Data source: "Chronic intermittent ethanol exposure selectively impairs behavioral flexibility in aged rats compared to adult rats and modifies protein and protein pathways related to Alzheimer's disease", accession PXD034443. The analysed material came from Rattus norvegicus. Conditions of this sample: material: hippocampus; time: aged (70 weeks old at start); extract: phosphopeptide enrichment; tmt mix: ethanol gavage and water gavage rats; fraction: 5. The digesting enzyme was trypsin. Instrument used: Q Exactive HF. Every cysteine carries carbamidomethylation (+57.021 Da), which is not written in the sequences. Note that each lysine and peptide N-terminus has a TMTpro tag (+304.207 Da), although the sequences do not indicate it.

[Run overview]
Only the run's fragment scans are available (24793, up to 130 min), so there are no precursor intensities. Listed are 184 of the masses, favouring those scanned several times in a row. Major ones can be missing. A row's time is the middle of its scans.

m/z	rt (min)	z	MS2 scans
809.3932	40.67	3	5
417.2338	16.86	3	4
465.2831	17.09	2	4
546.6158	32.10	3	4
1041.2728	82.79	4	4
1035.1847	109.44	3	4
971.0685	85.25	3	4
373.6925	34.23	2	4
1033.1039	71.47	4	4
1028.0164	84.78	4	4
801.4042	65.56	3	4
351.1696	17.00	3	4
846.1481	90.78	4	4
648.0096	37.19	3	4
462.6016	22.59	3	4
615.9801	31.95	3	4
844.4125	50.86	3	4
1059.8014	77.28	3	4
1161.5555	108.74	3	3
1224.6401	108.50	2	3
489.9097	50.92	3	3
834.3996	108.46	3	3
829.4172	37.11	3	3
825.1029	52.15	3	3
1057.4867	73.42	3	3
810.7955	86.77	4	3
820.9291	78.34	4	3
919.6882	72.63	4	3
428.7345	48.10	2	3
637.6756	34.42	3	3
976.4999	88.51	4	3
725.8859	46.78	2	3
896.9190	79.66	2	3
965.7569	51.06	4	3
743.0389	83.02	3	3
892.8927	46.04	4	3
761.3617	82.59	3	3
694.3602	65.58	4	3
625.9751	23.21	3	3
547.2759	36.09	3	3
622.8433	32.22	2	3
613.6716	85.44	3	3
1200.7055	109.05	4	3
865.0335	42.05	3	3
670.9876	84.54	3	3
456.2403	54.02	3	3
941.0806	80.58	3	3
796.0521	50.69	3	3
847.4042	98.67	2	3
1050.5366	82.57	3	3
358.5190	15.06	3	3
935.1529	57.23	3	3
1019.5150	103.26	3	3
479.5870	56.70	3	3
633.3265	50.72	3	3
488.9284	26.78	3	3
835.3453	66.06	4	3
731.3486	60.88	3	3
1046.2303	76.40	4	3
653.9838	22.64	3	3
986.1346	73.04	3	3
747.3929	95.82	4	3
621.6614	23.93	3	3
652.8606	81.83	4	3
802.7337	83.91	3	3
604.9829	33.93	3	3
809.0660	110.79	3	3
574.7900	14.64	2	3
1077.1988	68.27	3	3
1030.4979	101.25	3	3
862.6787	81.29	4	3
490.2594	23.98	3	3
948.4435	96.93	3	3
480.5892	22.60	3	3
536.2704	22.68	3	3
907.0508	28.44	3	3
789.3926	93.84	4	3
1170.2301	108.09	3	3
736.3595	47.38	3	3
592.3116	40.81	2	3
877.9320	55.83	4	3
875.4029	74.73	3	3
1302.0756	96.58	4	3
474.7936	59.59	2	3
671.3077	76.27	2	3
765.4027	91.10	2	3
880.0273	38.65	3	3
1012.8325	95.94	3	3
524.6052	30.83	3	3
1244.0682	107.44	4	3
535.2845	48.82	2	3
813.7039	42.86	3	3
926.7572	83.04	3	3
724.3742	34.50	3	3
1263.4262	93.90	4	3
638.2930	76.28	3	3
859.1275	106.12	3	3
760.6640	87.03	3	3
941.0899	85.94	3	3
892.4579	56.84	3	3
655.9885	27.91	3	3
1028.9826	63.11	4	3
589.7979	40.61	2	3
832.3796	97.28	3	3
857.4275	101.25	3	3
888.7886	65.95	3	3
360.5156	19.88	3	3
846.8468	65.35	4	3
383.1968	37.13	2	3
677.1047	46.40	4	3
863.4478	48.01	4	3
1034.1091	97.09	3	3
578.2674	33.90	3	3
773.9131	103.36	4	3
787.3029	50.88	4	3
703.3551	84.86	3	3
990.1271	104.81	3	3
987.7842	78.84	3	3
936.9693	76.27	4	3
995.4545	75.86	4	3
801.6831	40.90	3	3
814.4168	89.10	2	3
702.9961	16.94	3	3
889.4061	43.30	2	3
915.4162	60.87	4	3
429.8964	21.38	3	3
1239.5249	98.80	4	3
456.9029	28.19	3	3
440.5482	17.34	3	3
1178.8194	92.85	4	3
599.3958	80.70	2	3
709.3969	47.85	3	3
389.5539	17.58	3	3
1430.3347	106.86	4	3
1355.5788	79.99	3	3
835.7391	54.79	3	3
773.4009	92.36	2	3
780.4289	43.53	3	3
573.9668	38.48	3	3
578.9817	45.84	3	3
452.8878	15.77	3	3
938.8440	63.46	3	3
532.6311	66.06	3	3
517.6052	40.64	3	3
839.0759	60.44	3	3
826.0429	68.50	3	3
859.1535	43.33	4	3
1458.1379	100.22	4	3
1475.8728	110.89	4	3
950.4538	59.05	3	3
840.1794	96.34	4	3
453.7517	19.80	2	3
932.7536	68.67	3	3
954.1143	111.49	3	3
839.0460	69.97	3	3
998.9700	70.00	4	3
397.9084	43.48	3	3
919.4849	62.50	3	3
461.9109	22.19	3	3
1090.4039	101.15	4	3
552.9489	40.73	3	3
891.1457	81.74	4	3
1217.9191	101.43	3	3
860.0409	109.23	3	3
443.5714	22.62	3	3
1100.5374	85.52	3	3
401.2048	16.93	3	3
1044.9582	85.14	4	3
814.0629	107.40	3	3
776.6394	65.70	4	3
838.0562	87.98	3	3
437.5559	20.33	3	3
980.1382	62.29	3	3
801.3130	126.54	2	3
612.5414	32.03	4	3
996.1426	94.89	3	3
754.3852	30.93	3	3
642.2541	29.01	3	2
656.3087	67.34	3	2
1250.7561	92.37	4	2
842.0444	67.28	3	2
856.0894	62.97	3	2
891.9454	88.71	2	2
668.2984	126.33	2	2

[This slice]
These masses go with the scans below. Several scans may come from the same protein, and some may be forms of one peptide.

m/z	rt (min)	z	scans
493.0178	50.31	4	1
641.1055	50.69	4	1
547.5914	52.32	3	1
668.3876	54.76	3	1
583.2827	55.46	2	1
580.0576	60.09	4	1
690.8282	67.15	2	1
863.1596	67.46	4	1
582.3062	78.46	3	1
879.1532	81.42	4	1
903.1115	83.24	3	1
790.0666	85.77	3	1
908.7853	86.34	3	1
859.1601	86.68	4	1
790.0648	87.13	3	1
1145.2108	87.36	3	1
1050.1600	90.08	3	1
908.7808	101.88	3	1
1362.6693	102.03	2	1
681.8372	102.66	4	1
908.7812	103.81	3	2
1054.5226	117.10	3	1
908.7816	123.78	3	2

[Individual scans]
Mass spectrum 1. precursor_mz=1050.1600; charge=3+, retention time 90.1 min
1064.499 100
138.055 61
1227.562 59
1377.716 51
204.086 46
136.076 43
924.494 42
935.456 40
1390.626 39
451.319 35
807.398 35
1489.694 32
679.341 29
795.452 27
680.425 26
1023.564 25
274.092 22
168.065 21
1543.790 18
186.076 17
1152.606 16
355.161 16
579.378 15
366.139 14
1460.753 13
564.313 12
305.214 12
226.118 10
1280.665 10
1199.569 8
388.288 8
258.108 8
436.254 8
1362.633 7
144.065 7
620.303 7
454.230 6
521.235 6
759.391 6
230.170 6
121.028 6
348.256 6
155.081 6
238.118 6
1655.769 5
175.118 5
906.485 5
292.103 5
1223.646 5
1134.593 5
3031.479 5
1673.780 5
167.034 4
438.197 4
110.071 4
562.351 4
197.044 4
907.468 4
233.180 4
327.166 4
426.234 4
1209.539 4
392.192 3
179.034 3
Peak annotations: y1+ +K at 451.319, y2+ +Q at 579.378, y3+ +T at 680.425, y4+ +D at 795.452, y5+ +E at 924.494, y6+ +V at 1023.564, y7+ +E at 1152.606, y8+ +A at 1223.646, y9+ +G at 1280.665, y10+ +P at 1377.716, b1+ +M at 436.254, b2+ +Q at 564.313, b3+ +D at 679.341, b4+ +Q at 807.398, b5+ +Q at 935.456, b6+ +E at 1064.499, b7+ +Y at 1227.562, b8+ +Y at 1390.626, b9+ +V at 1489.694, y2-NH3+ at 562.351, y5-H2O+ at 906.485, y5-NH3+ at 907.468, y7-H2O+ at 1134.593, y11-H3PO4+ at 1460.753, b11-H3PO4+ at 1673.780, a7+ at 1199.569, a8+ at 1362.633, internal PG at 155.081, internal PGA at 226.118, internal QE at 258.108, internal PGAE at 355.161, internal PGAEV at 454.230, Imm-Y at 136.076, whole tag at 305.214
Candidate sequences: {"MQDQQEYYVTT[Phospho]PGAEVEDTQK": "95%"}
Protein: Ankyrin 2 (Ank2, A0A0G2KAS9)

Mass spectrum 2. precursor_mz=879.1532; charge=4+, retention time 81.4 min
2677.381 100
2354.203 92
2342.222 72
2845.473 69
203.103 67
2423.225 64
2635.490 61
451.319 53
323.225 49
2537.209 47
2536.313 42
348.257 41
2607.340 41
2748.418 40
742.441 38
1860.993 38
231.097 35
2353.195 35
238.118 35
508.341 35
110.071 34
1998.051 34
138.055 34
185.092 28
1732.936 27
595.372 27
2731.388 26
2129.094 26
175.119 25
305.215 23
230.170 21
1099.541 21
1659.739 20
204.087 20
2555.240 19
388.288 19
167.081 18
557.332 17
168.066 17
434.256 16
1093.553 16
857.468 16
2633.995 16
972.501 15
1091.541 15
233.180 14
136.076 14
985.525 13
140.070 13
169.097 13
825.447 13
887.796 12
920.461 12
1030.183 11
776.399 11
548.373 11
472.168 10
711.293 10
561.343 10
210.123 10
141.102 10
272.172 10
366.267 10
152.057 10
Peak annotations: y1+ +K at 451.319, y2+ +G at 508.341, y3+ +S at 595.372, y4+ +F at 742.441, y5+ +D at 857.468, y6+ +Q at 985.525, Imm-H at 110.071, whole tag at 305.215
Candidate sequences: {"TEGDS[Phospho]PAAALS[Phospho]PQMHQESVQQDFSGK": "40%", "T[Phospho]EGDS[Phospho]PAAALSPQMHQESVQQDFSGK": "15%", "TEGDS[Phospho]PAAALSPQMHQES[Phospho]VQQDFSGK": "5%", "another sequence or form": "40%"}
Localization is not certain.
Protein: Ankyrin 2 (Ank2, A0A0G2KAS9), if the peptide is right

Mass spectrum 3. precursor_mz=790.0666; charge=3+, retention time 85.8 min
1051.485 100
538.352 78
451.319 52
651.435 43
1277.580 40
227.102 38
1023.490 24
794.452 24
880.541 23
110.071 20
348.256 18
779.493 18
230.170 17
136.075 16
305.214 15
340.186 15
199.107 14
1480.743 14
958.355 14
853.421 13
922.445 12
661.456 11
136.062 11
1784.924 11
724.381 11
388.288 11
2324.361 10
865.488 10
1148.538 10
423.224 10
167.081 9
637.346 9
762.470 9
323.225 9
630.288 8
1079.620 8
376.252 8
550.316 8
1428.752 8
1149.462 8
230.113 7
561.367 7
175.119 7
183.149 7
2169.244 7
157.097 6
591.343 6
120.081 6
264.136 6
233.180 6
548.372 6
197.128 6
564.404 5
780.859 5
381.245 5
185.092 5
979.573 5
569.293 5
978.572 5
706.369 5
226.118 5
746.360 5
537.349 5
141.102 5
Peak annotations: y1+ +K at 451.319, y2+ +S at 538.352, y3+ +L at 651.435, y4+ +Q at 779.493, y5+ +T at 880.541, b1+ +A at 376.252, b3+ +SS at 550.316, b4+ +S at 637.346, b5+ +S at 724.381, b6+ +E at 853.421, b8+ +S[Phospho]E at 1149.462, y4-NH3+ at 762.470, y4-H2O++ at 381.245, b5-H2O+ at 706.369, b7-H3PO4+ at 922.445, b8-H3PO4+ at 1051.485, b9-H3PO4+ at 1148.538, b10-H3PO4+ at 1277.580, a1+ at 348.256, internal EP-CO at 199.107, internal EP at 227.102, internal TQ at 230.113, internal PEL at 340.186, internal PELTQ at 569.293, whole tag at 305.214
Candidate sequences: {"ASSSSES[Phospho]EPELTQLSK": "99%"}
Protein: Ankyrin 2 (Ank2, A0A0G2KAS9)

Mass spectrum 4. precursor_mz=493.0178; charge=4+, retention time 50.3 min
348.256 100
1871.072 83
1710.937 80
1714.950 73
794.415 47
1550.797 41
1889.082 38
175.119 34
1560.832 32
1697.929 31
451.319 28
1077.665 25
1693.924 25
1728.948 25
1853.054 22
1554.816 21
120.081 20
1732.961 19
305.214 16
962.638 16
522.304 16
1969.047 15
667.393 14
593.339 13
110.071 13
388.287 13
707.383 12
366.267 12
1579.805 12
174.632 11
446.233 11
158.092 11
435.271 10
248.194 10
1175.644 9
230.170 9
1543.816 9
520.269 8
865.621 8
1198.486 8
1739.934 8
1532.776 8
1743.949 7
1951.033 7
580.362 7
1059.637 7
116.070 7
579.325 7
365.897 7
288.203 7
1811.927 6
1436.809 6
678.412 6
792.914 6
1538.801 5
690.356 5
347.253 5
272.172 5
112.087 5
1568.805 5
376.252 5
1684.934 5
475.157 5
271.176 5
Peak annotations: y1+ +R at 175.119, y2+ +L at 288.203, y3+ +F at 435.271, y4+ +S at 522.304, y5+ +A at 593.339, y6+ +N at 707.383, y7+ +S at 794.415, b4+ at 1175.644, y1-NH3+ at 158.092, y2-NH3+ at 271.176, y6-NH3+ at 690.356, b3-H3PO4+ at 962.638, b4-H3PO4+ at 1077.665, b4-H2O++ at 579.325, b8-H3PO4+ at 1436.809, a2+ at 865.621, precursor+ at 1969.047, Imm-R-NH3 at 112.087, Imm-F at 120.081, whole tag at 305.214
Candidate sequences: {"RKS[Phospho]DSNASFLR": "98%"}
Protein: Ankyrin 2 (Ank2, A0A0G2KAS9)

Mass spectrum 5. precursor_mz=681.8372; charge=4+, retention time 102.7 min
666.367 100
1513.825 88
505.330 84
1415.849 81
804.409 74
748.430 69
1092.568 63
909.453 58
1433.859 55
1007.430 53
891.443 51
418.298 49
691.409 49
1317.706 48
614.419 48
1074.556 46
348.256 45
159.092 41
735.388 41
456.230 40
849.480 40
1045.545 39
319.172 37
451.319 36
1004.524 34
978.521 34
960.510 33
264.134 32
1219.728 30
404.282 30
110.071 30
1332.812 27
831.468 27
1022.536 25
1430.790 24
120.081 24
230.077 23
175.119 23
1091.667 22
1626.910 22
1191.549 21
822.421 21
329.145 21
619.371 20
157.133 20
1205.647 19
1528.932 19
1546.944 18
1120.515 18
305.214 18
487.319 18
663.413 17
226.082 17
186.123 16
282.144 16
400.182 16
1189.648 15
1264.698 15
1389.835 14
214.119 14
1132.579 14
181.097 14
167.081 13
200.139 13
Peak annotations: y1+ +R at 175.119, y3+ +SG at 319.172, y4+ +H at 456.230, y6+ +PI at 666.367, y9+ +SSS[Phospho] at 1007.430, y10+ +L at 1120.515, y11+ +A at 1191.549, b1+ +L at 418.298, b2+ +S at 505.330, b3+ +W at 691.409, b4+ +G at 748.430, b5+ +T at 849.480, b6+ +E at 978.521, b7+ +N at 1092.568, b8+ +L at 1205.647, y7-H3PO4+ at 735.388, y8-H3PO4+ at 822.421, y9-H3PO4+ at 909.453, y10-H3PO4+ at 1022.536, b2-H2O+ at 487.319, b5-H2O+ at 831.468, b6-H2O+ at 960.510, b7-H2O+ at 1074.556, a3+ at 663.413, internal NV-CO at 186.123, internal NV at 214.119, internal DN at 230.077, internal DNV at 329.145, internal DNVA at 400.182, Imm-H at 110.071, Imm-W at 159.092, whole tag at 305.214
Candidate sequences: {"LSWGTENLDNVALSSS[Phospho]PIHSGR": "98%"}
Protein: a variant or close relative of Ankyrin 2 (Ank2, A0A0G2KAS9)

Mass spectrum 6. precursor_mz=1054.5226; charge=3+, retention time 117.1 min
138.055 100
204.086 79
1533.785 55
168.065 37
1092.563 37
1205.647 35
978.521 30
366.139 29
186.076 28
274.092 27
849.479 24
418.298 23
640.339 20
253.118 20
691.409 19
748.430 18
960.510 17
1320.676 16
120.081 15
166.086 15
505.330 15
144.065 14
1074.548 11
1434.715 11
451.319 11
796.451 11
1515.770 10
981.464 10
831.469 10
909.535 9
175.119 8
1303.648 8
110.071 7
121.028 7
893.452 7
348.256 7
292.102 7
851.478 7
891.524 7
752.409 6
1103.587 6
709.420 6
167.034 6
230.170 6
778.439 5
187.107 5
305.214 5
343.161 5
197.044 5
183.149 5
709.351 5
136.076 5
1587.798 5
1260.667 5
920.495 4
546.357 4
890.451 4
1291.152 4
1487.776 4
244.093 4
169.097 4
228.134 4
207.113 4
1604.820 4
Peak annotations: y1+ +F at 166.086, y2+ +S at 253.118, y8+ at 893.452, y10+ +PI at 1103.587, b1+ +L at 418.298, b2+ +S at 505.330, b3+ +W at 691.409, b4+ +G at 748.430, b5+ +T at 849.479, b6+ +E at 978.521, b7+ +N at 1092.563, b8+ +L at 1205.647, b9+ +D at 1320.676, b10+ +N at 1434.715, b11+ +V at 1533.785, b12+ +A at 1604.820, b5-H2O+ at 831.469, b6-H2O+ at 960.510, b7-H2O+ at 1074.548, b9-NH3+ at 1303.648, b11-H2O+ at 1515.770, b12-NH3+ at 1587.798, internal VS-H2O at 169.097, internal VS at 187.107, internal NL at 228.134, internal EN at 244.093, internal NLD at 343.161, Imm-H at 110.071, Imm-F at 120.081, whole tag at 305.214
Candidate sequences: {"LSWGTENLDNVALSSS[Phospho]PIHSGFLVSF": "65%", "LSWGTENLDNVALS[Phospho]SSPIHSGFLVSF": "15%", "LSWGTENLDNVALSS[Phospho]SPIHSGFLVSF": "15%"}
Localization is not certain.
Protein: Ankyrin 2 (Ank2, A0A0G2KAS9)

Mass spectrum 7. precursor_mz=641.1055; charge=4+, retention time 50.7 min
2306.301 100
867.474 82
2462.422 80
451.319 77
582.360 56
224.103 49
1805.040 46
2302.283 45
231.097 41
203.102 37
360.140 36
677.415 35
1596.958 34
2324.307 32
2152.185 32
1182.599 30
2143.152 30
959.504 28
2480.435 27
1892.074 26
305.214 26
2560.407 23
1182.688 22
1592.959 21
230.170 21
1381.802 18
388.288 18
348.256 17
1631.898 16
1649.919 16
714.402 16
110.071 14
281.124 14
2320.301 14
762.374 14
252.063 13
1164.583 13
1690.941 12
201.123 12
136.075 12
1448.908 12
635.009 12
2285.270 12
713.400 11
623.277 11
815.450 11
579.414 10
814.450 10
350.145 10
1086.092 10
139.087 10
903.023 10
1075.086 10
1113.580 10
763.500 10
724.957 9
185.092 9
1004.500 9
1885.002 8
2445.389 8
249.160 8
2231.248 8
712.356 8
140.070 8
Peak annotations: y1+ +K at 451.319, y3+ +PE at 677.415, y9+ at 1596.958, b11+ at 1885.002, b5-H3PO4+ at 867.474, a1+ at 348.256, Imm-H at 110.071, whole tag at 305.214
Candidate sequences: {"AERHS[Phospho]PVFSGKPEK": "60%", "another sequence or form": "40%"}
Protein: Ankyrin 2 (Ank2, A0A0G2KAS9), if the peptide is right

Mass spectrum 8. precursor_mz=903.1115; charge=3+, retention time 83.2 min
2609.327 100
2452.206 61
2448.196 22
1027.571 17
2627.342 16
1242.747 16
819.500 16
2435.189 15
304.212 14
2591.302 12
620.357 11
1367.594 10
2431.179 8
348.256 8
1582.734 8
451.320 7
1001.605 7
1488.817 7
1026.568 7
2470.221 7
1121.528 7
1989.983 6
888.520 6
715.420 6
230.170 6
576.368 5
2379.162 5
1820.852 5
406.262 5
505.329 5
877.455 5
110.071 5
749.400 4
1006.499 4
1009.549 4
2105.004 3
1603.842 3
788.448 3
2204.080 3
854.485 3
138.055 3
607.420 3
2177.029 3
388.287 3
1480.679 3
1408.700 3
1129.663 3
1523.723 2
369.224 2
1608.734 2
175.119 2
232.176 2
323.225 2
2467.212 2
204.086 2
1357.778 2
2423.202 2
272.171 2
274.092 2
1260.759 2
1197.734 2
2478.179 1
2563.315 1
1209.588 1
Peak annotations: y1+ +K at 451.320, y2+ +R at 607.420, y2++ at 304.212, y4+ +PD at 819.500, b1+ +T at 406.262, b2+ +V at 505.329, b3+ +D at 620.357, b4+ +E at 749.400, b5+ +Q at 877.455, b6+ +E at 1006.499, b7+ +D at 1121.528, b9+ +MD at 1367.594, b10+ +L at 1480.679, b11+ +Q at 1608.734, y5-H3PO4+ at 888.520, y6-H3PO4+ at 1001.605, y7-H3PO4+ at 1129.663, y8-H3PO4+ at 1242.747, y9-H3PO4+ at 1357.778, y10-H3PO4+ at 1488.817, y11-H3PO4+ at 1603.842, y14-H3PO4+ at 1989.983, y15-H3PO4+ at 2105.004, y16-H3PO4+ at 2204.080
Candidate sequences: {"TVDEQEDMDLQIS[Phospho]PDRK": "99%"}
Protein: Ankyrin 2 (Ank2, A0A0G2KAS9)

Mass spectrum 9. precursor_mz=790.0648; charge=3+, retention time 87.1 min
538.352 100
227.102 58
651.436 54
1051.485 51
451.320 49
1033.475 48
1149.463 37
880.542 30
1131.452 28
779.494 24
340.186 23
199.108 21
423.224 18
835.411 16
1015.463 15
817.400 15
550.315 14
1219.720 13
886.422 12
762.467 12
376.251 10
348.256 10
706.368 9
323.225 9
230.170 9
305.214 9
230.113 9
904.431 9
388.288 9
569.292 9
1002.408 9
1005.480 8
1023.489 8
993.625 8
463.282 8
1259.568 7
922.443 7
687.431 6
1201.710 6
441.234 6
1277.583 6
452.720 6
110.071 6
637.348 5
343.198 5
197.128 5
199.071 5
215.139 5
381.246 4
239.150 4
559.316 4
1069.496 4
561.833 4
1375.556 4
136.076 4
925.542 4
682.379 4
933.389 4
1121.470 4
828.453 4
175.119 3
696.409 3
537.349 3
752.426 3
Same precursor as scan 3. A modification may sit on another residue here, which would move the fragments between the two sites. The peaks in common include that scan's b3+, b4+, b8+, y1+, y2+, y3+, y4+ and y5+.
Peak annotations: y1+ +K at 451.320, y2+ +S at 538.352, y3+ +L at 651.436, y4+ +Q at 779.494, y5+ +T at 880.542, y6+ +L at 993.625, y7++ +E at 561.833, y8+ +P at 1219.720, b1+ +A at 376.251, b2+ +S at 463.282, b3+ +S at 550.315, b4+ +S at 637.348, b6+ +S[Phospho]E at 933.389, b8+ +SE at 1149.463, b10+ +PE at 1375.556, y4-NH3+ at 762.467, y4-H2O++ at 381.246, y8-H2O+ at 1201.710, b5-H3PO4+ at 706.368, b6-H3PO4+ at 835.411, b7-H3PO4+ at 922.443, b7-H2O+ at 1002.408, b8-H3PO4+ at 1051.485, b8-H2O+ at 1131.452, b10-H3PO4+ at 1277.583, a1+ at 348.256, a8+ at 1121.470, internal LT-H2O at 197.128, internal EP-CO at 199.108, internal LT at 215.139, internal EP at 227.102, internal TQ at 230.113, internal PEL at 340.186, internal LTQ at 343.198, internal PELT at 441.234, internal PELTQ at 569.292, internal PELTQL at 682.379, whole tag at 305.214
Candidate sequences: {"ASSSS[Phospho]ESEPELTQLSK": "90%", "ASSS[Phospho]SESEPELTQLSK": "5%"}
Localization is not certain.
Protein: Ankyrin 2 (Ank2, A0A0G2KAS9)

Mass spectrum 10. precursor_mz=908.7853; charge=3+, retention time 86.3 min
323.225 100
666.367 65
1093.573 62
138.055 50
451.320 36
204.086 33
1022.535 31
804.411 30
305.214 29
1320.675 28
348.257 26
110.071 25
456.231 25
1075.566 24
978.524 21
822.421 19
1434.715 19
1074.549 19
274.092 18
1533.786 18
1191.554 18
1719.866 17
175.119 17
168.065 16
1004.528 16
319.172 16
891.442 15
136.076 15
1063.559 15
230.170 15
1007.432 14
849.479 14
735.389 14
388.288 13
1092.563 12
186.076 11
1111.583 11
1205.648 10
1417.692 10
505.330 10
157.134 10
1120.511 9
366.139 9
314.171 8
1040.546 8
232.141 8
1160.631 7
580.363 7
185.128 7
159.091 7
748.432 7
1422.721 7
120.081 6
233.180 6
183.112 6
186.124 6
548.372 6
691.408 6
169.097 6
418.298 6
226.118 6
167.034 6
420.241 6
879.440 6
Same neutral mass as scan 5, in a different charge state, but 16 min earlier. Recurring here: scan 5's b8+, y1+, y3+, y4+, y6+, y9+, y10+ and y11+.
Peak annotations: y1+ +R at 175.119, y2+ +G at 232.141, y3+ +S at 319.172, y4+ +H at 456.231, y6+ +PI at 666.367, y9+ +SSS[Phospho] at 1007.432, y10+ +L at 1120.511, y11+ +A at 1191.554, b1+ +L at 418.298, b2+ +S at 505.330, b3+ +W at 691.408, b4+ +G at 748.432, b5+ +T at 849.479, b6+ +E at 978.524, b7+ +N at 1092.563, b8+ +L at 1205.648, b9+ +D at 1320.675, b10+ +N at 1434.715, b11+ +V at 1533.786, y7-H3PO4+ at 735.389, y8-H3PO4+ at 822.421, y10-H3PO4+ at 1022.535, y11-H3PO4+ at 1093.573, b7-H2O+ at 1074.549, b10-NH3+ at 1417.692, internal AL-CO at 157.134, internal AL at 185.128, Imm-H at 110.071, Imm-W at 159.091, whole tag at 305.214
Candidate sequences: {"LSWGTENLDNVALSSS[Phospho]PIHSGR": "98%"}
Protein: a variant or close relative of Ankyrin 2 (Ank2, A0A0G2KAS9)

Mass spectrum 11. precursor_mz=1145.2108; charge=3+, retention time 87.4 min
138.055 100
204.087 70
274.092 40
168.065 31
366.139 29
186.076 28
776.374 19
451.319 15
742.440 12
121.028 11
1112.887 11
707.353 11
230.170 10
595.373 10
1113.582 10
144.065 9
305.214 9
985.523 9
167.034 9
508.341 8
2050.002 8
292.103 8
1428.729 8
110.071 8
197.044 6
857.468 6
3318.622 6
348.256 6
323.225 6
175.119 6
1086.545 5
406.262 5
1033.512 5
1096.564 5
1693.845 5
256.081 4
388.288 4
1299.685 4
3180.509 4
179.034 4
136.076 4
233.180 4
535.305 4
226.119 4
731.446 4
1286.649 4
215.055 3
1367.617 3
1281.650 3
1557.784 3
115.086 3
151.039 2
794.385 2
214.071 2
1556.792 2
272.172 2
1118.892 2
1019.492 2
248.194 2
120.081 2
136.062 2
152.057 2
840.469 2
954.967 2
Peak annotations: y1+ +K at 451.319, y2+ +G at 508.341, y3+ +S at 595.373, y4+ +F at 742.440, y5+ +D at 857.468, y6+ +Q at 985.523, y7+ +Q at 1113.582, y9+ +SV at 1299.685, y10+ +E at 1428.729, y11+ +Q at 1556.792, y12+ +H at 1693.845, y15+ +PQM at 2050.002, b1+ +T at 406.262, b2+ +E at 535.305, b4+ +GD at 707.353, b5+ +S at 794.385, b8+ +PAA at 1033.512, y7-NH3+ at 1096.564, b5-H2O+ at 776.374, b9-H2O+ at 1086.545, b11-H3PO4+ at 1286.649, Imm-H at 110.071, Imm-F at 120.081, whole tag at 305.214, y11+ M+1 at 1557.784
Candidate sequences: {"TEGDSPAAALS[Phospho]PQMHQESVQQDFSGK": "95%"}
Protein: Ankyrin 2 (Ank2, A0A0G2KAS9)

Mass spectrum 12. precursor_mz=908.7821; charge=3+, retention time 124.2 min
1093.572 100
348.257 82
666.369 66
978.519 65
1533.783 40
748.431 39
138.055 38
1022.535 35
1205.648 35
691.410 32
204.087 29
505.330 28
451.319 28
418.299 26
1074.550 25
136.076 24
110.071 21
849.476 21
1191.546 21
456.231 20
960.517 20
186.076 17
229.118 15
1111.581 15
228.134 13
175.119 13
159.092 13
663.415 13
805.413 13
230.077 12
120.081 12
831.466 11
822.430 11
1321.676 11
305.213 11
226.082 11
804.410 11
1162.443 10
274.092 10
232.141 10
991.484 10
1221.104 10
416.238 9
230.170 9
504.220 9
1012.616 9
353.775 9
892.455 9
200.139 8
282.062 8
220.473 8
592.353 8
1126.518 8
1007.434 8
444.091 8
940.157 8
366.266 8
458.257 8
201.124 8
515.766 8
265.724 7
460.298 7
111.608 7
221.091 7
The same neutral mass as scan 5, in a different charge state, but 22 min later. The peaks in common include scan 5's b5+, b6+, b8+, y1+, y4+, y6+, y9+ and y11+.
Peak annotations: y1+ +R at 175.119, y2+ +G at 232.141, y4+ +HS at 456.231, y6+ +PI at 666.369, y9+ +SSS[Phospho] at 1007.434, y9++ at 504.220, y11+ +AL at 1191.546, b1+ +L at 418.299, b2+ +S at 505.330, b3+ +W at 691.410, b4+ +G at 748.431, b5+ +T at 849.476, b6+ +E at 978.519, b8+ +NL at 1205.648, b11+ +DNV at 1533.783, y8-H3PO4+ at 822.430, y10-H3PO4+ at 1022.535, y11-H3PO4+ at 1093.572, b5-H2O+ at 831.466, b6-H2O+ at 960.517, b7-H2O+ at 1074.550, a3+ at 663.415, internal NL-CO at 200.139, internal LS at 201.124, internal NL at 228.134, internal LD at 229.118, internal DN at 230.077, Imm-H at 110.071, Imm-W at 159.092, whole tag at 305.213
Candidate sequences: {"LSWGTENLDNVALSSS[Phospho]PIHSGR": "85%", "LSWGTENLDNVALSS[Phospho]SPIHSGR": "10%"}
Localization is not certain.
Protein: a variant or close relative of Ankyrin 2 (Ank2, A0A0G2KAS9)

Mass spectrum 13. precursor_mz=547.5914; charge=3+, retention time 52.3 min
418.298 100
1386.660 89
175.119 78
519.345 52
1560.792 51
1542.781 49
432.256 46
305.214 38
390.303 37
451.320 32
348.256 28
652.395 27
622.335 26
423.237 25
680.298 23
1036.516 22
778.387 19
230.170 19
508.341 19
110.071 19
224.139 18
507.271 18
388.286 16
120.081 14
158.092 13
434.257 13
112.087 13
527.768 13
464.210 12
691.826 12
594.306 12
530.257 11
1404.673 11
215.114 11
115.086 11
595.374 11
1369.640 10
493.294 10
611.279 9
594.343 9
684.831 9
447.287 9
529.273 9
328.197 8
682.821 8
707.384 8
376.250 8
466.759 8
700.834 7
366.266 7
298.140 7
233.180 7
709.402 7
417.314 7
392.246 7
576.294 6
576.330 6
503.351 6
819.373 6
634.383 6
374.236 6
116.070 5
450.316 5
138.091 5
Peak annotations: y1+ +R at 175.119, y4+ +SSD at 464.210, y5+ +F at 611.279, b1+ +S at 392.246, b2+ +D at 507.271, b3+ +S at 594.306, b4+ +L at 707.384, y1-NH3+ at 158.092, y6-H3PO4+ at 680.298, y9-H3PO4+ at 1036.516, b3-H2O+ at 576.294, b6-H3PO4++ at 466.759, b10-H3PO4++ at 684.831, Imm-R-NH3 at 112.087, Imm-F at 120.081, whole tag at 305.214
Candidate sequences: {"SDSLRS[Phospho]FSSDR": "99%"}
Protein: Ankyrin 2 (Ank2, A0A0G2KAS9)

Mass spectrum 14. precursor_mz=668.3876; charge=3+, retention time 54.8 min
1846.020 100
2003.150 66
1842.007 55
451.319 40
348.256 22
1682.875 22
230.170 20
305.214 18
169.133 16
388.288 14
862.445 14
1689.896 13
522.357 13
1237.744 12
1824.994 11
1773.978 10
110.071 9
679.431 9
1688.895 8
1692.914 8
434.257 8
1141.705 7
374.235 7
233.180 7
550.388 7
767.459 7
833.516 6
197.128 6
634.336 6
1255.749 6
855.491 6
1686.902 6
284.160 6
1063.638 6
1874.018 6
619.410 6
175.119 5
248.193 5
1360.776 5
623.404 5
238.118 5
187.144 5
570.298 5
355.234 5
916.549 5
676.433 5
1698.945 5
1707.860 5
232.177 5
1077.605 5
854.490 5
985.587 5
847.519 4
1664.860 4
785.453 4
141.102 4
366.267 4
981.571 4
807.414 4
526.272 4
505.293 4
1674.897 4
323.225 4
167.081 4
Peak annotations: y1+ +K at 451.319, y4+ +EKE at 1141.705, y8++ at 785.453, b1+ +E at 434.257, b2+ +A at 505.293, b3+ +E at 634.336, b5+ +LD at 862.445, precursor+ at 2003.150, whole tag at 305.214
Candidate sequences: {"EAELDEKEK": "90%"}
Protein: Ankyrin 2 (Ank2, A0A0G2KAS9)

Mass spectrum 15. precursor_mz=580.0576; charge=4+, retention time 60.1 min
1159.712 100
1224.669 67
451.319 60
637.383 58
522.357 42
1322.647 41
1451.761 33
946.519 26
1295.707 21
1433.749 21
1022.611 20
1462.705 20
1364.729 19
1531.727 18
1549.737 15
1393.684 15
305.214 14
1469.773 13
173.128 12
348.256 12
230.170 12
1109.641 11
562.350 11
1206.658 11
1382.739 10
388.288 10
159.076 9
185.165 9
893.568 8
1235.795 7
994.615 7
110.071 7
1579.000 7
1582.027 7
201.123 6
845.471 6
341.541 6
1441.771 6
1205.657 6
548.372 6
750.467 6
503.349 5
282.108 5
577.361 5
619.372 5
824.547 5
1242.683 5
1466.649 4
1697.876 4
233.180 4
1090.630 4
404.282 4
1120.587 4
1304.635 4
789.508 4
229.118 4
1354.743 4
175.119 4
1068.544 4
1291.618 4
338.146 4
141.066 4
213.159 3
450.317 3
Peak annotations: y1+ +K at 451.319, y2+ +A at 522.357, y3+ +D at 637.383, y4+ +L at 750.467, b2+ +SK at 824.547, b4+ +S[Phospho]E at 1120.587, b6+ +SD at 1322.647, b7+ +A at 1393.684, y3-H2O+ at 619.372, b3-H3PO4+ at 893.568, b4-H3PO4+ at 1022.611, b5-H3PO4+ at 1109.641, b6-H3PO4+ at 1224.669, b6-H2O+ at 1304.635, b7-H3PO4+ at 1295.707, b8-H3PO4+ at 1382.739, b8-H2O+ at 1462.705, b9-H3PO4+ at 1469.773, b9-H2O+ at 1549.737, b11-H3PO4+ at 1697.876, internal AS-H2O at 141.066, internal AS at 159.076, internal SL-CO at 173.128, internal SL at 201.123, internal LD at 229.118, whole tag at 305.214
Candidate sequences: {"SKS[Phospho]ESDASSLDAK": "90%"}
Protein: Ankyrin 2 (Ank2, A0A0G2KAS9)

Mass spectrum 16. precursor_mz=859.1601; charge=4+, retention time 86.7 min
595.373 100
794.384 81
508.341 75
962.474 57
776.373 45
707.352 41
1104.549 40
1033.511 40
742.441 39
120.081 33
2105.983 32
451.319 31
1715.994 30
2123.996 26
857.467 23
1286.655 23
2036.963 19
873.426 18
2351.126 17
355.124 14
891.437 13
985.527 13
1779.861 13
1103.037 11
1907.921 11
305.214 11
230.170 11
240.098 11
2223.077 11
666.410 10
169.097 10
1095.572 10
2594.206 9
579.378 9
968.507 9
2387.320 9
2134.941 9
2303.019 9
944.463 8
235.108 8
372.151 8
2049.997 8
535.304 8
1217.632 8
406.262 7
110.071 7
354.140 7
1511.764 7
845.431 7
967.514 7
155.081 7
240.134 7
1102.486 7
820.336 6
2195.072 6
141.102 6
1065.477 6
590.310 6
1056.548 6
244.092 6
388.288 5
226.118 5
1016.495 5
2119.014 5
The same neutral mass as scan 11, at another charge. Shared peaks include scan 11's b8+, y1+, y2+, y3+, y4+, y5+, y6+ and y15+.
Peak annotations: y1+ +K at 451.319, y2+ +G at 508.341, y3+ +S at 595.373, y4+ +F at 742.441, y5+ +D at 857.467, y6+ +Q at 985.527, y15+ at 2049.997, b1+ +T at 406.262, b2+ +E at 535.304, b4+ +GD at 707.352, b5+ +S at 794.384, b6+ +P at 891.437, b7+ +A at 962.474, b8+ +A at 1033.511, b9+ +A at 1104.549, b10+ +L at 1217.632, b17+ at 2134.941, y6-H2O+ at 967.514, y6-NH3+ at 968.507, y7-H2O+ at 1095.572, y15-H2O++ at 1016.495, y16-H3PO4+ at 2119.014, b5-H2O+ at 776.373, b6-H2O+ at 873.426, b7-H2O+ at 944.463, b11-H3PO4+ at 1286.655, b13-H3PO4+ at 1511.764, b15-H3PO4+ at 1779.861, b16-H3PO4+ at 1907.921, b17-H3PO4+ at 2036.963, b18-H3PO4+ at 2123.996, b18-H2O++ at 1102.486, b19-H3PO4+ at 2223.077, b19-H2O+ at 2303.019, b20-H3PO4+ at 2351.126, b22-H3PO4+ at 2594.206, internal PA-CO at 141.102, internal PA at 169.097, internal PQ at 226.118, internal FS at 235.108, internal PAA at 240.134, internal QD at 244.092, internal QQD at 372.151, Imm-H at 110.071, Imm-F at 120.081, whole tag at 305.214
Candidate sequences: {"TEGDSPAAALS[Phospho]PQMHQESVQQDFSGK": "98%"}
Protein: Ankyrin 2 (Ank2, A0A0G2KAS9)

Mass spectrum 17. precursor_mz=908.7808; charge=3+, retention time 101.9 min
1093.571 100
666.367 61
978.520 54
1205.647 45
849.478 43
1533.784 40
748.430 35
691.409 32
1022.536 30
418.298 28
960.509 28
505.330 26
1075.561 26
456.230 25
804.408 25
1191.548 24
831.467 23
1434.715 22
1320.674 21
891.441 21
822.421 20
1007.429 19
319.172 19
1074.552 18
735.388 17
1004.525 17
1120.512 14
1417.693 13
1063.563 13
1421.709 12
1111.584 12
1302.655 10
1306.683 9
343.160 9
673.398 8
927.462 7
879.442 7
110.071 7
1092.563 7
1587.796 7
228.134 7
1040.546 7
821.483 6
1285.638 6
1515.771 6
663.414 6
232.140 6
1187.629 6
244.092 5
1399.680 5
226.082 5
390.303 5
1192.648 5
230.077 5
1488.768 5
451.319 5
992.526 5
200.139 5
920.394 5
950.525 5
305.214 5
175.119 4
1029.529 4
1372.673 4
The same neutral mass as scan 5, at another charge. Shared peaks include that scan's b8+, y1+, y3+, y4+, y6+, y9+, y10+ and y11+.
Peak annotations: y1+ +R at 175.119, y2+ +G at 232.140, y3+ +S at 319.172, y4+ +H at 456.230, y6+ +PI at 666.367, y8+ +SS[Phospho] at 920.394, y9+ +S at 1007.429, y10+ +L at 1120.512, y11+ +A at 1191.548, b1+ +L at 418.298, b2+ +S at 505.330, b3+ +W at 691.409, b4+ +G at 748.430, b5+ +T at 849.478, b6+ +E at 978.520, b7+ +N at 1092.563, b8+ +L at 1205.647, b9+ +D at 1320.674, b10+ +N at 1434.715, b11+ +V at 1533.784, y7-H3PO4+ at 735.388, y8-H3PO4+ at 822.421, y10-H3PO4+ at 1022.536, y11-H3PO4+ at 1093.571, y12-H3PO4+ at 1192.648, y13-H3PO4+ at 1306.683, y14-H3PO4+ at 1421.709, b3-H2O+ at 673.398, b5-H2O+ at 831.467, b6-H2O+ at 960.509, b7-H2O+ at 1074.552, b8-H2O+ at 1187.629, b9-H2O+ at 1302.655, b10-NH3+ at 1417.693, b11-H2O+ at 1515.771, b12-NH3+ at 1587.796, a1+ at 390.303, a3+ at 663.414, a5+ at 821.483, a6+ at 950.525, internal NL-CO at 200.139, internal EN-H2O at 226.082, internal NL at 228.134, internal DN at 230.077, internal EN at 244.092, internal NLD at 343.160, Imm-H at 110.071, whole tag at 305.214
Candidate sequences: {"LSWGTENLDNVALSSS[Phospho]PIHSGR": "98%"}
Protein: a variant or close relative of Ankyrin 2 (Ank2, A0A0G2KAS9)

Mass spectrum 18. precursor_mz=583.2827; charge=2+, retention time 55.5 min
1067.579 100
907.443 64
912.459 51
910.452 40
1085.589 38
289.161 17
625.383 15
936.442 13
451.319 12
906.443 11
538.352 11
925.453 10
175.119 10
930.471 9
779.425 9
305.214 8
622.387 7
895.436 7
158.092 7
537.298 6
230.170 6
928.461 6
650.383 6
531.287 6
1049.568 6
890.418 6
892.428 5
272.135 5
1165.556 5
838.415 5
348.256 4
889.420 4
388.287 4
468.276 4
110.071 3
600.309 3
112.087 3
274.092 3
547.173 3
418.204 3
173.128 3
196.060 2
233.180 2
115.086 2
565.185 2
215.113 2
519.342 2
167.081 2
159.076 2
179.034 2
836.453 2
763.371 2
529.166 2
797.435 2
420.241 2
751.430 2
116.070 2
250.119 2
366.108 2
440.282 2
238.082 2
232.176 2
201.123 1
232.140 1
Peak annotations: y1+ +R at 175.119, y2+ +G at 232.140, y3+ +G at 289.161, y4+ +E at 418.204, y5+ +L at 531.287, b1+ +Y at 468.276, y1-NH3+ at 158.092, y2-NH3+ at 215.113, y3-NH3+ at 272.135, y6-H3PO4+ at 600.309, b2-H3PO4+ at 537.298, b3-H3PO4+ at 650.383, b4-H3PO4+ at 779.425, b5-H3PO4+ at 836.453, a1+ at 440.282, precursor+ at 1165.556, Imm-R-NH3 at 112.087, whole tag at 305.214
Candidate sequences: {"YS[Phospho]LEGGR": "90%"}
Protein: Ankyrin 2 (Ank2, A0A0G2KAS9)

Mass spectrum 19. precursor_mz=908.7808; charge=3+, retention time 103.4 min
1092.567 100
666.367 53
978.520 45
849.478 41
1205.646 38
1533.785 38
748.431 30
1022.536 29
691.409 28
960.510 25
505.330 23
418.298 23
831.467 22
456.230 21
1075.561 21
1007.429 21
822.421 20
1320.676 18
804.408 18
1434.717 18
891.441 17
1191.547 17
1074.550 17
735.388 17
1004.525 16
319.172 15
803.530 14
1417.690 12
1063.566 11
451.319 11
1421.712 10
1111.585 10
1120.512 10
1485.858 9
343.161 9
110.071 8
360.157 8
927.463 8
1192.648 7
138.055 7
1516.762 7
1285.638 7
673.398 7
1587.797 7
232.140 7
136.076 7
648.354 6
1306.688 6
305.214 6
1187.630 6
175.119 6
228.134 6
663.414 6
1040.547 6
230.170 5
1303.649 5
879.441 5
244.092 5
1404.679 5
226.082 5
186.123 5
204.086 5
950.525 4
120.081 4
Same precursor as scan 17, but 2 min later. The peaks in common include scan 17's y1+, y2+, y3+, y4+, y6+, y9+, y10+ and y11+.
Peak annotations: y1+ +R at 175.119, y2+ +G at 232.140, y3+ +S at 319.172, y4+ +H at 456.230, y6+ +PI at 666.367, y9+ +SSS[Phospho] at 1007.429, y10+ +L at 1120.512, y11+ +A at 1191.547, b1+ +L at 418.298, b2+ +S at 505.330, b3+ +W at 691.409, b4+ +G at 748.431, b5+ +T at 849.478, b6+ +E at 978.520, b7+ +N at 1092.567, b8+ +L at 1205.646, b9+ +D at 1320.676, b10+ +N at 1434.717, b11+ +V at 1533.785, y6-H2O+ at 648.354, y7-H3PO4+ at 735.388, y8-H3PO4+ at 822.421, y10-H3PO4+ at 1022.536, y12-H3PO4+ at 1192.648, y13-H3PO4+ at 1306.688, y14-H3PO4+ at 1421.712, b3-H2O+ at 673.398, b5-H2O+ at 831.467, b6-H2O+ at 960.510, b7-H2O+ at 1074.550, b8-H2O+ at 1187.630, b9-NH3+ at 1303.649, b10-NH3+ at 1417.690, b11-NH3+ at 1516.762, b12-NH3+ at 1587.797, a3+ at 663.414, a6+ at 950.525, internal EN-H2O at 226.082, internal NL at 228.134, internal EN at 244.092, internal NLD at 343.161, Imm-H at 110.071, whole tag at 305.214, b7-H2O+ M+1 at 1075.561
Candidate sequences: {"LSWGTENLDNVALSSS[Phospho]PIHSGR": "98%"}
Protein: a variant or close relative of Ankyrin 2 (Ank2, A0A0G2KAS9)

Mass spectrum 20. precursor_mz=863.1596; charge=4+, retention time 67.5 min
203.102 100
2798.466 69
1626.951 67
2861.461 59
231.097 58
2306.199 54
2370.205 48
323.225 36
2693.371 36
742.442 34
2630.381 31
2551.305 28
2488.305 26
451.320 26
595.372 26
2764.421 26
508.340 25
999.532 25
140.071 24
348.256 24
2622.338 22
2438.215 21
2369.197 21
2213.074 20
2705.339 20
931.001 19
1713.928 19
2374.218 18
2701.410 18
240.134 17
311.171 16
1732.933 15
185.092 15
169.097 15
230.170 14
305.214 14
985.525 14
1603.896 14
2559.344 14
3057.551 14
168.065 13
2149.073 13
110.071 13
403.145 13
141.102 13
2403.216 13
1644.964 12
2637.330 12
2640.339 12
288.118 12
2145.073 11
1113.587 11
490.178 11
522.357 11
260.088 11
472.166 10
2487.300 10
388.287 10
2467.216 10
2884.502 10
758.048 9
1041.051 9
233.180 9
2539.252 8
Relative to scan 16, this peptide measures about 16.00 Da heavier. Recurring here: scan 16's y1+, y2+, y3+, y4+ and y6+.
Peak annotations: y1+ +K at 451.320, y2+ +G at 508.340, y3+ +S at 595.372, y4+ +F at 742.442, y6+ +QD at 985.525, y7+ +Q at 1113.587, Imm-H at 110.071, whole tag at 305.214
Candidate sequences: {"TEGDS[Phospho]PAAALSPQM[Oxidation]HQESVQQDFSGK": "55%", "another sequence or form": "45%"}
Protein: Ankyrin 2 (Ank2, A0A0G2KAS9), if the peptide is right

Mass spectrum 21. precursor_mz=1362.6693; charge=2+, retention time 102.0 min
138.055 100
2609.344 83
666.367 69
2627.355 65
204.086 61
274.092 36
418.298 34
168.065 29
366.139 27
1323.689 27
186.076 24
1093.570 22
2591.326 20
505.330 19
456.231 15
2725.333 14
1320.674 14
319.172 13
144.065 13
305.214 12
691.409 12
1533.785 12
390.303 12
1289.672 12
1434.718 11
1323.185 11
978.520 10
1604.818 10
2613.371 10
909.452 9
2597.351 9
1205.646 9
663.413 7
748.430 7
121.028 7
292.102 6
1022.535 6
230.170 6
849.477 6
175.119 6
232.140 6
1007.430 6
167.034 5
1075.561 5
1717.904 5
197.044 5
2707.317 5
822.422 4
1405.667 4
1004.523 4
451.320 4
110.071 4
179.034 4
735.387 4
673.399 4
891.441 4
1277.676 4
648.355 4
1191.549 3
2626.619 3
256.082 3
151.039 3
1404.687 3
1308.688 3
The same neutral mass as scan 12, at another charge, but 22 min earlier. The peaks in common include that scan's b8+, b11+, y1+, y2+, y4+, y6+, y9+ and y11+.
Peak annotations: y1+ +R at 175.119, y2+ +G at 232.140, y3+ +S at 319.172, y4+ +H at 456.231, y6+ +PI at 666.367, y9+ +SSS[Phospho] at 1007.430, y11+ +AL at 1191.549, b1+ +L at 418.298, b2+ +S at 505.330, b3+ +W at 691.409, b4+ +G at 748.430, b5+ +T at 849.477, b6+ +E at 978.520, b8+ +NL at 1205.646, b9+ +D at 1320.674, b10+ +N at 1434.718, b11+ +V at 1533.785, b12+ +A at 1604.818, b13+ +L at 1717.904, y6-H2O+ at 648.355, y7-H3PO4+ at 735.387, y8-H3PO4+ at 822.422, y9-H3PO4+ at 909.452, y10-H3PO4+ at 1022.535, y11-H3PO4+ at 1093.570, b3-H2O+ at 673.399, a1+ at 390.303, a3+ at 663.413, Imm-H at 110.071, whole tag at 305.214
Candidate sequences: {"LSWGTENLDNVALSSS[Phospho]PIHSGR": "98%"}
Protein: a variant or close relative of Ankyrin 2 (Ank2, A0A0G2KAS9)

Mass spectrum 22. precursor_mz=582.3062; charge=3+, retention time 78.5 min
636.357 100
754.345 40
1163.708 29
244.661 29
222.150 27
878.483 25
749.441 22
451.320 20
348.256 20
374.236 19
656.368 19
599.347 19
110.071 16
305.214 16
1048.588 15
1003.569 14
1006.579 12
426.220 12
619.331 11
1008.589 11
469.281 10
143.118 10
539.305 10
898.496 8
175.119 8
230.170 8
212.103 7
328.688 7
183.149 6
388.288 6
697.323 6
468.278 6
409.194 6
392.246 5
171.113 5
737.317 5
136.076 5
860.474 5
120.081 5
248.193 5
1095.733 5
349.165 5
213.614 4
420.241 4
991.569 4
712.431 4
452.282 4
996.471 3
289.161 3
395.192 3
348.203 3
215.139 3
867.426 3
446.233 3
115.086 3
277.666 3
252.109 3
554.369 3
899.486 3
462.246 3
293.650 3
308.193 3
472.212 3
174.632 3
Peak annotations: y1+ +R at 175.119, y2+ +N at 289.161, y3+ +H at 426.220, y3++ at 213.614, y4+ +L at 539.305, y5+ +P at 636.357, y6+ +L at 749.441, y7+ +E at 878.483, y8+ +L at 991.569, y9+ +G at 1048.588, b1+ +S[Phospho] at 472.212, b3+ +PQ at 697.323, b4+ +G at 754.345, b5+ +L at 867.426, b6+ +E at 996.471, y3-NH3+ at 409.194, y5-NH3+ at 619.331, y7-H2O+ at 860.474, b3-H3PO4+ at 599.347, b4-H3PO4+ at 656.368, b4-NH3+ at 737.317, b6-H3PO4+ at 898.496, internal GL-CO at 143.118, internal GL at 171.113, internal HN at 252.109, internal PLH at 348.203, internal PLHN at 462.246, Imm-H at 110.071, whole tag at 305.214
Candidate sequences: {"S[Phospho]PQGLELPLHNR": "99%"}
Protein: Ankyrin 2 (Ank2, A0A0G2KAS9)

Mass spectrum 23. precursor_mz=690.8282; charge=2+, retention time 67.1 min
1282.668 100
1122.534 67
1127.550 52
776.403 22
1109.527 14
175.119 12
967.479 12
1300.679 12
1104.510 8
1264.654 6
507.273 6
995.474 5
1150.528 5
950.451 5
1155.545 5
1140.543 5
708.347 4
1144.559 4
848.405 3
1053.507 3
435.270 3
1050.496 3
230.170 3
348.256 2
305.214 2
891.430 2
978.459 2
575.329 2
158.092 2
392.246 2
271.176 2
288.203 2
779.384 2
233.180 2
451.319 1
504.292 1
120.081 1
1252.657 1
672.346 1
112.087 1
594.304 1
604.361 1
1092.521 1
Compared with scan 4, the neutral mass is about 588.40 Da lighter. Shared peaks include that scan's y1+, y2+ and y3+.
Peak annotations: y1+ +R at 175.119, y2+ +L at 288.203, y3+ +F at 435.270, b1+ +S at 392.246, b2+ +D at 507.273, b3+ +S at 594.304, b4+ +N at 708.347, b5+ +A at 779.384, y1-NH3+ at 158.092, y2-NH3+ at 271.176, y4-H3PO4+ at 504.292, y5-H3PO4+ at 575.329, y7-H3PO4+ at 776.403, y8-H3PO4+ at 891.430, b6-H3PO4+ at 848.405, b7-H3PO4+ at 995.474, Imm-R-NH3 at 112.087, Imm-F at 120.081, whole tag at 305.214
Candidate sequences: {"SDSNAS[Phospho]FLR": "99%"}
Protein: Ankyrin 2 (Ank2, A0A0G2KAS9)

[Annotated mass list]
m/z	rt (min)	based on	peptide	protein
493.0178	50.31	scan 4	RKS[Phospho]DSNASFLR	Ank2
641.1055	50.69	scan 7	AERHS[Phospho]PVFSGKPEK (uncertain)	Ank2, if the peptide is right
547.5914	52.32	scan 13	SDSLRS[Phospho]FSSDR	Ank2
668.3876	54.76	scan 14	EAELDEKEK	Ank2
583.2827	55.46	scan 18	YS[Phospho]LEGGR	Ank2
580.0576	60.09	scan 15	SKS[Phospho]ESDASSLDAK	Ank2
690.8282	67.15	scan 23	SDSNAS[Phospho]FLR	Ank2
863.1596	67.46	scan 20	TEGDS[Phospho]PAAALSPQM[Oxidation]HQESVQQDFSGK (uncertain)	Ank2, if the peptide is right
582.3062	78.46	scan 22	S[Phospho]PQGLELPLHNR	Ank2
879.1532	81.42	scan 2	TEGDS[Phospho]PAAALS[Phospho]PQMHQESVQQDFSGK (only a guess)	Ank2, if the peptide is right
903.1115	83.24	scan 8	TVDEQEDMDLQIS[Phospho]PDRK	Ank2
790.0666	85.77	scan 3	ASSSSES[Phospho]EPELTQLSK	Ank2
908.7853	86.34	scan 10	LSWGTENLDNVALSSS[Phospho]PIHSGR	a variant or close relative of Ank2
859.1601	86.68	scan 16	TEGDSPAAALS[Phospho]PQMHQESVQQDFSGK	Ank2
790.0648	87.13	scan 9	ASSSS[Phospho]ESEPELTQLSK (site uncertain)	Ank2
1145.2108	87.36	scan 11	TEGDSPAAALS[Phospho]PQMHQESVQQDFSGK	Ank2
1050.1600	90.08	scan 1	MQDQQEYYVTT[Phospho]PGAEVEDTQK	Ank2
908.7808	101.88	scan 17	LSWGTENLDNVALSSS[Phospho]PIHSGR	a variant or close relative of Ank2
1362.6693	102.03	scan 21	LSWGTENLDNVALSSS[Phospho]PIHSGR	a variant or close relative of Ank2
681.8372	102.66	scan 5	LSWGTENLDNVALSSS[Phospho]PIHSGR	a variant or close relative of Ank2
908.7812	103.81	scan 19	LSWGTENLDNVALSSS[Phospho]PIHSGR	a variant or close relative of Ank2
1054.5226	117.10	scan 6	LSWGTENLDNVALSSS[Phospho]PIHSGFLVSF (site uncertain)	Ank2
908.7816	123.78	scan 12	LSWGTENLDNVALSSS[Phospho]PIHSGR (site uncertain)	a variant or close relative of Ank2

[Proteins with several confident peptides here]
- Scans 1, 3, 4, 5, 6, 8, 9, 10, 11, 12, 13, 14, 15, 16, 17, 18, 19, 21, 22 and 23: 13 peptides of Ankyrin 2 (Ank2, A0A0G2KAS9) or of its close relatives. Scans 2, 7 and 20 may belong here too.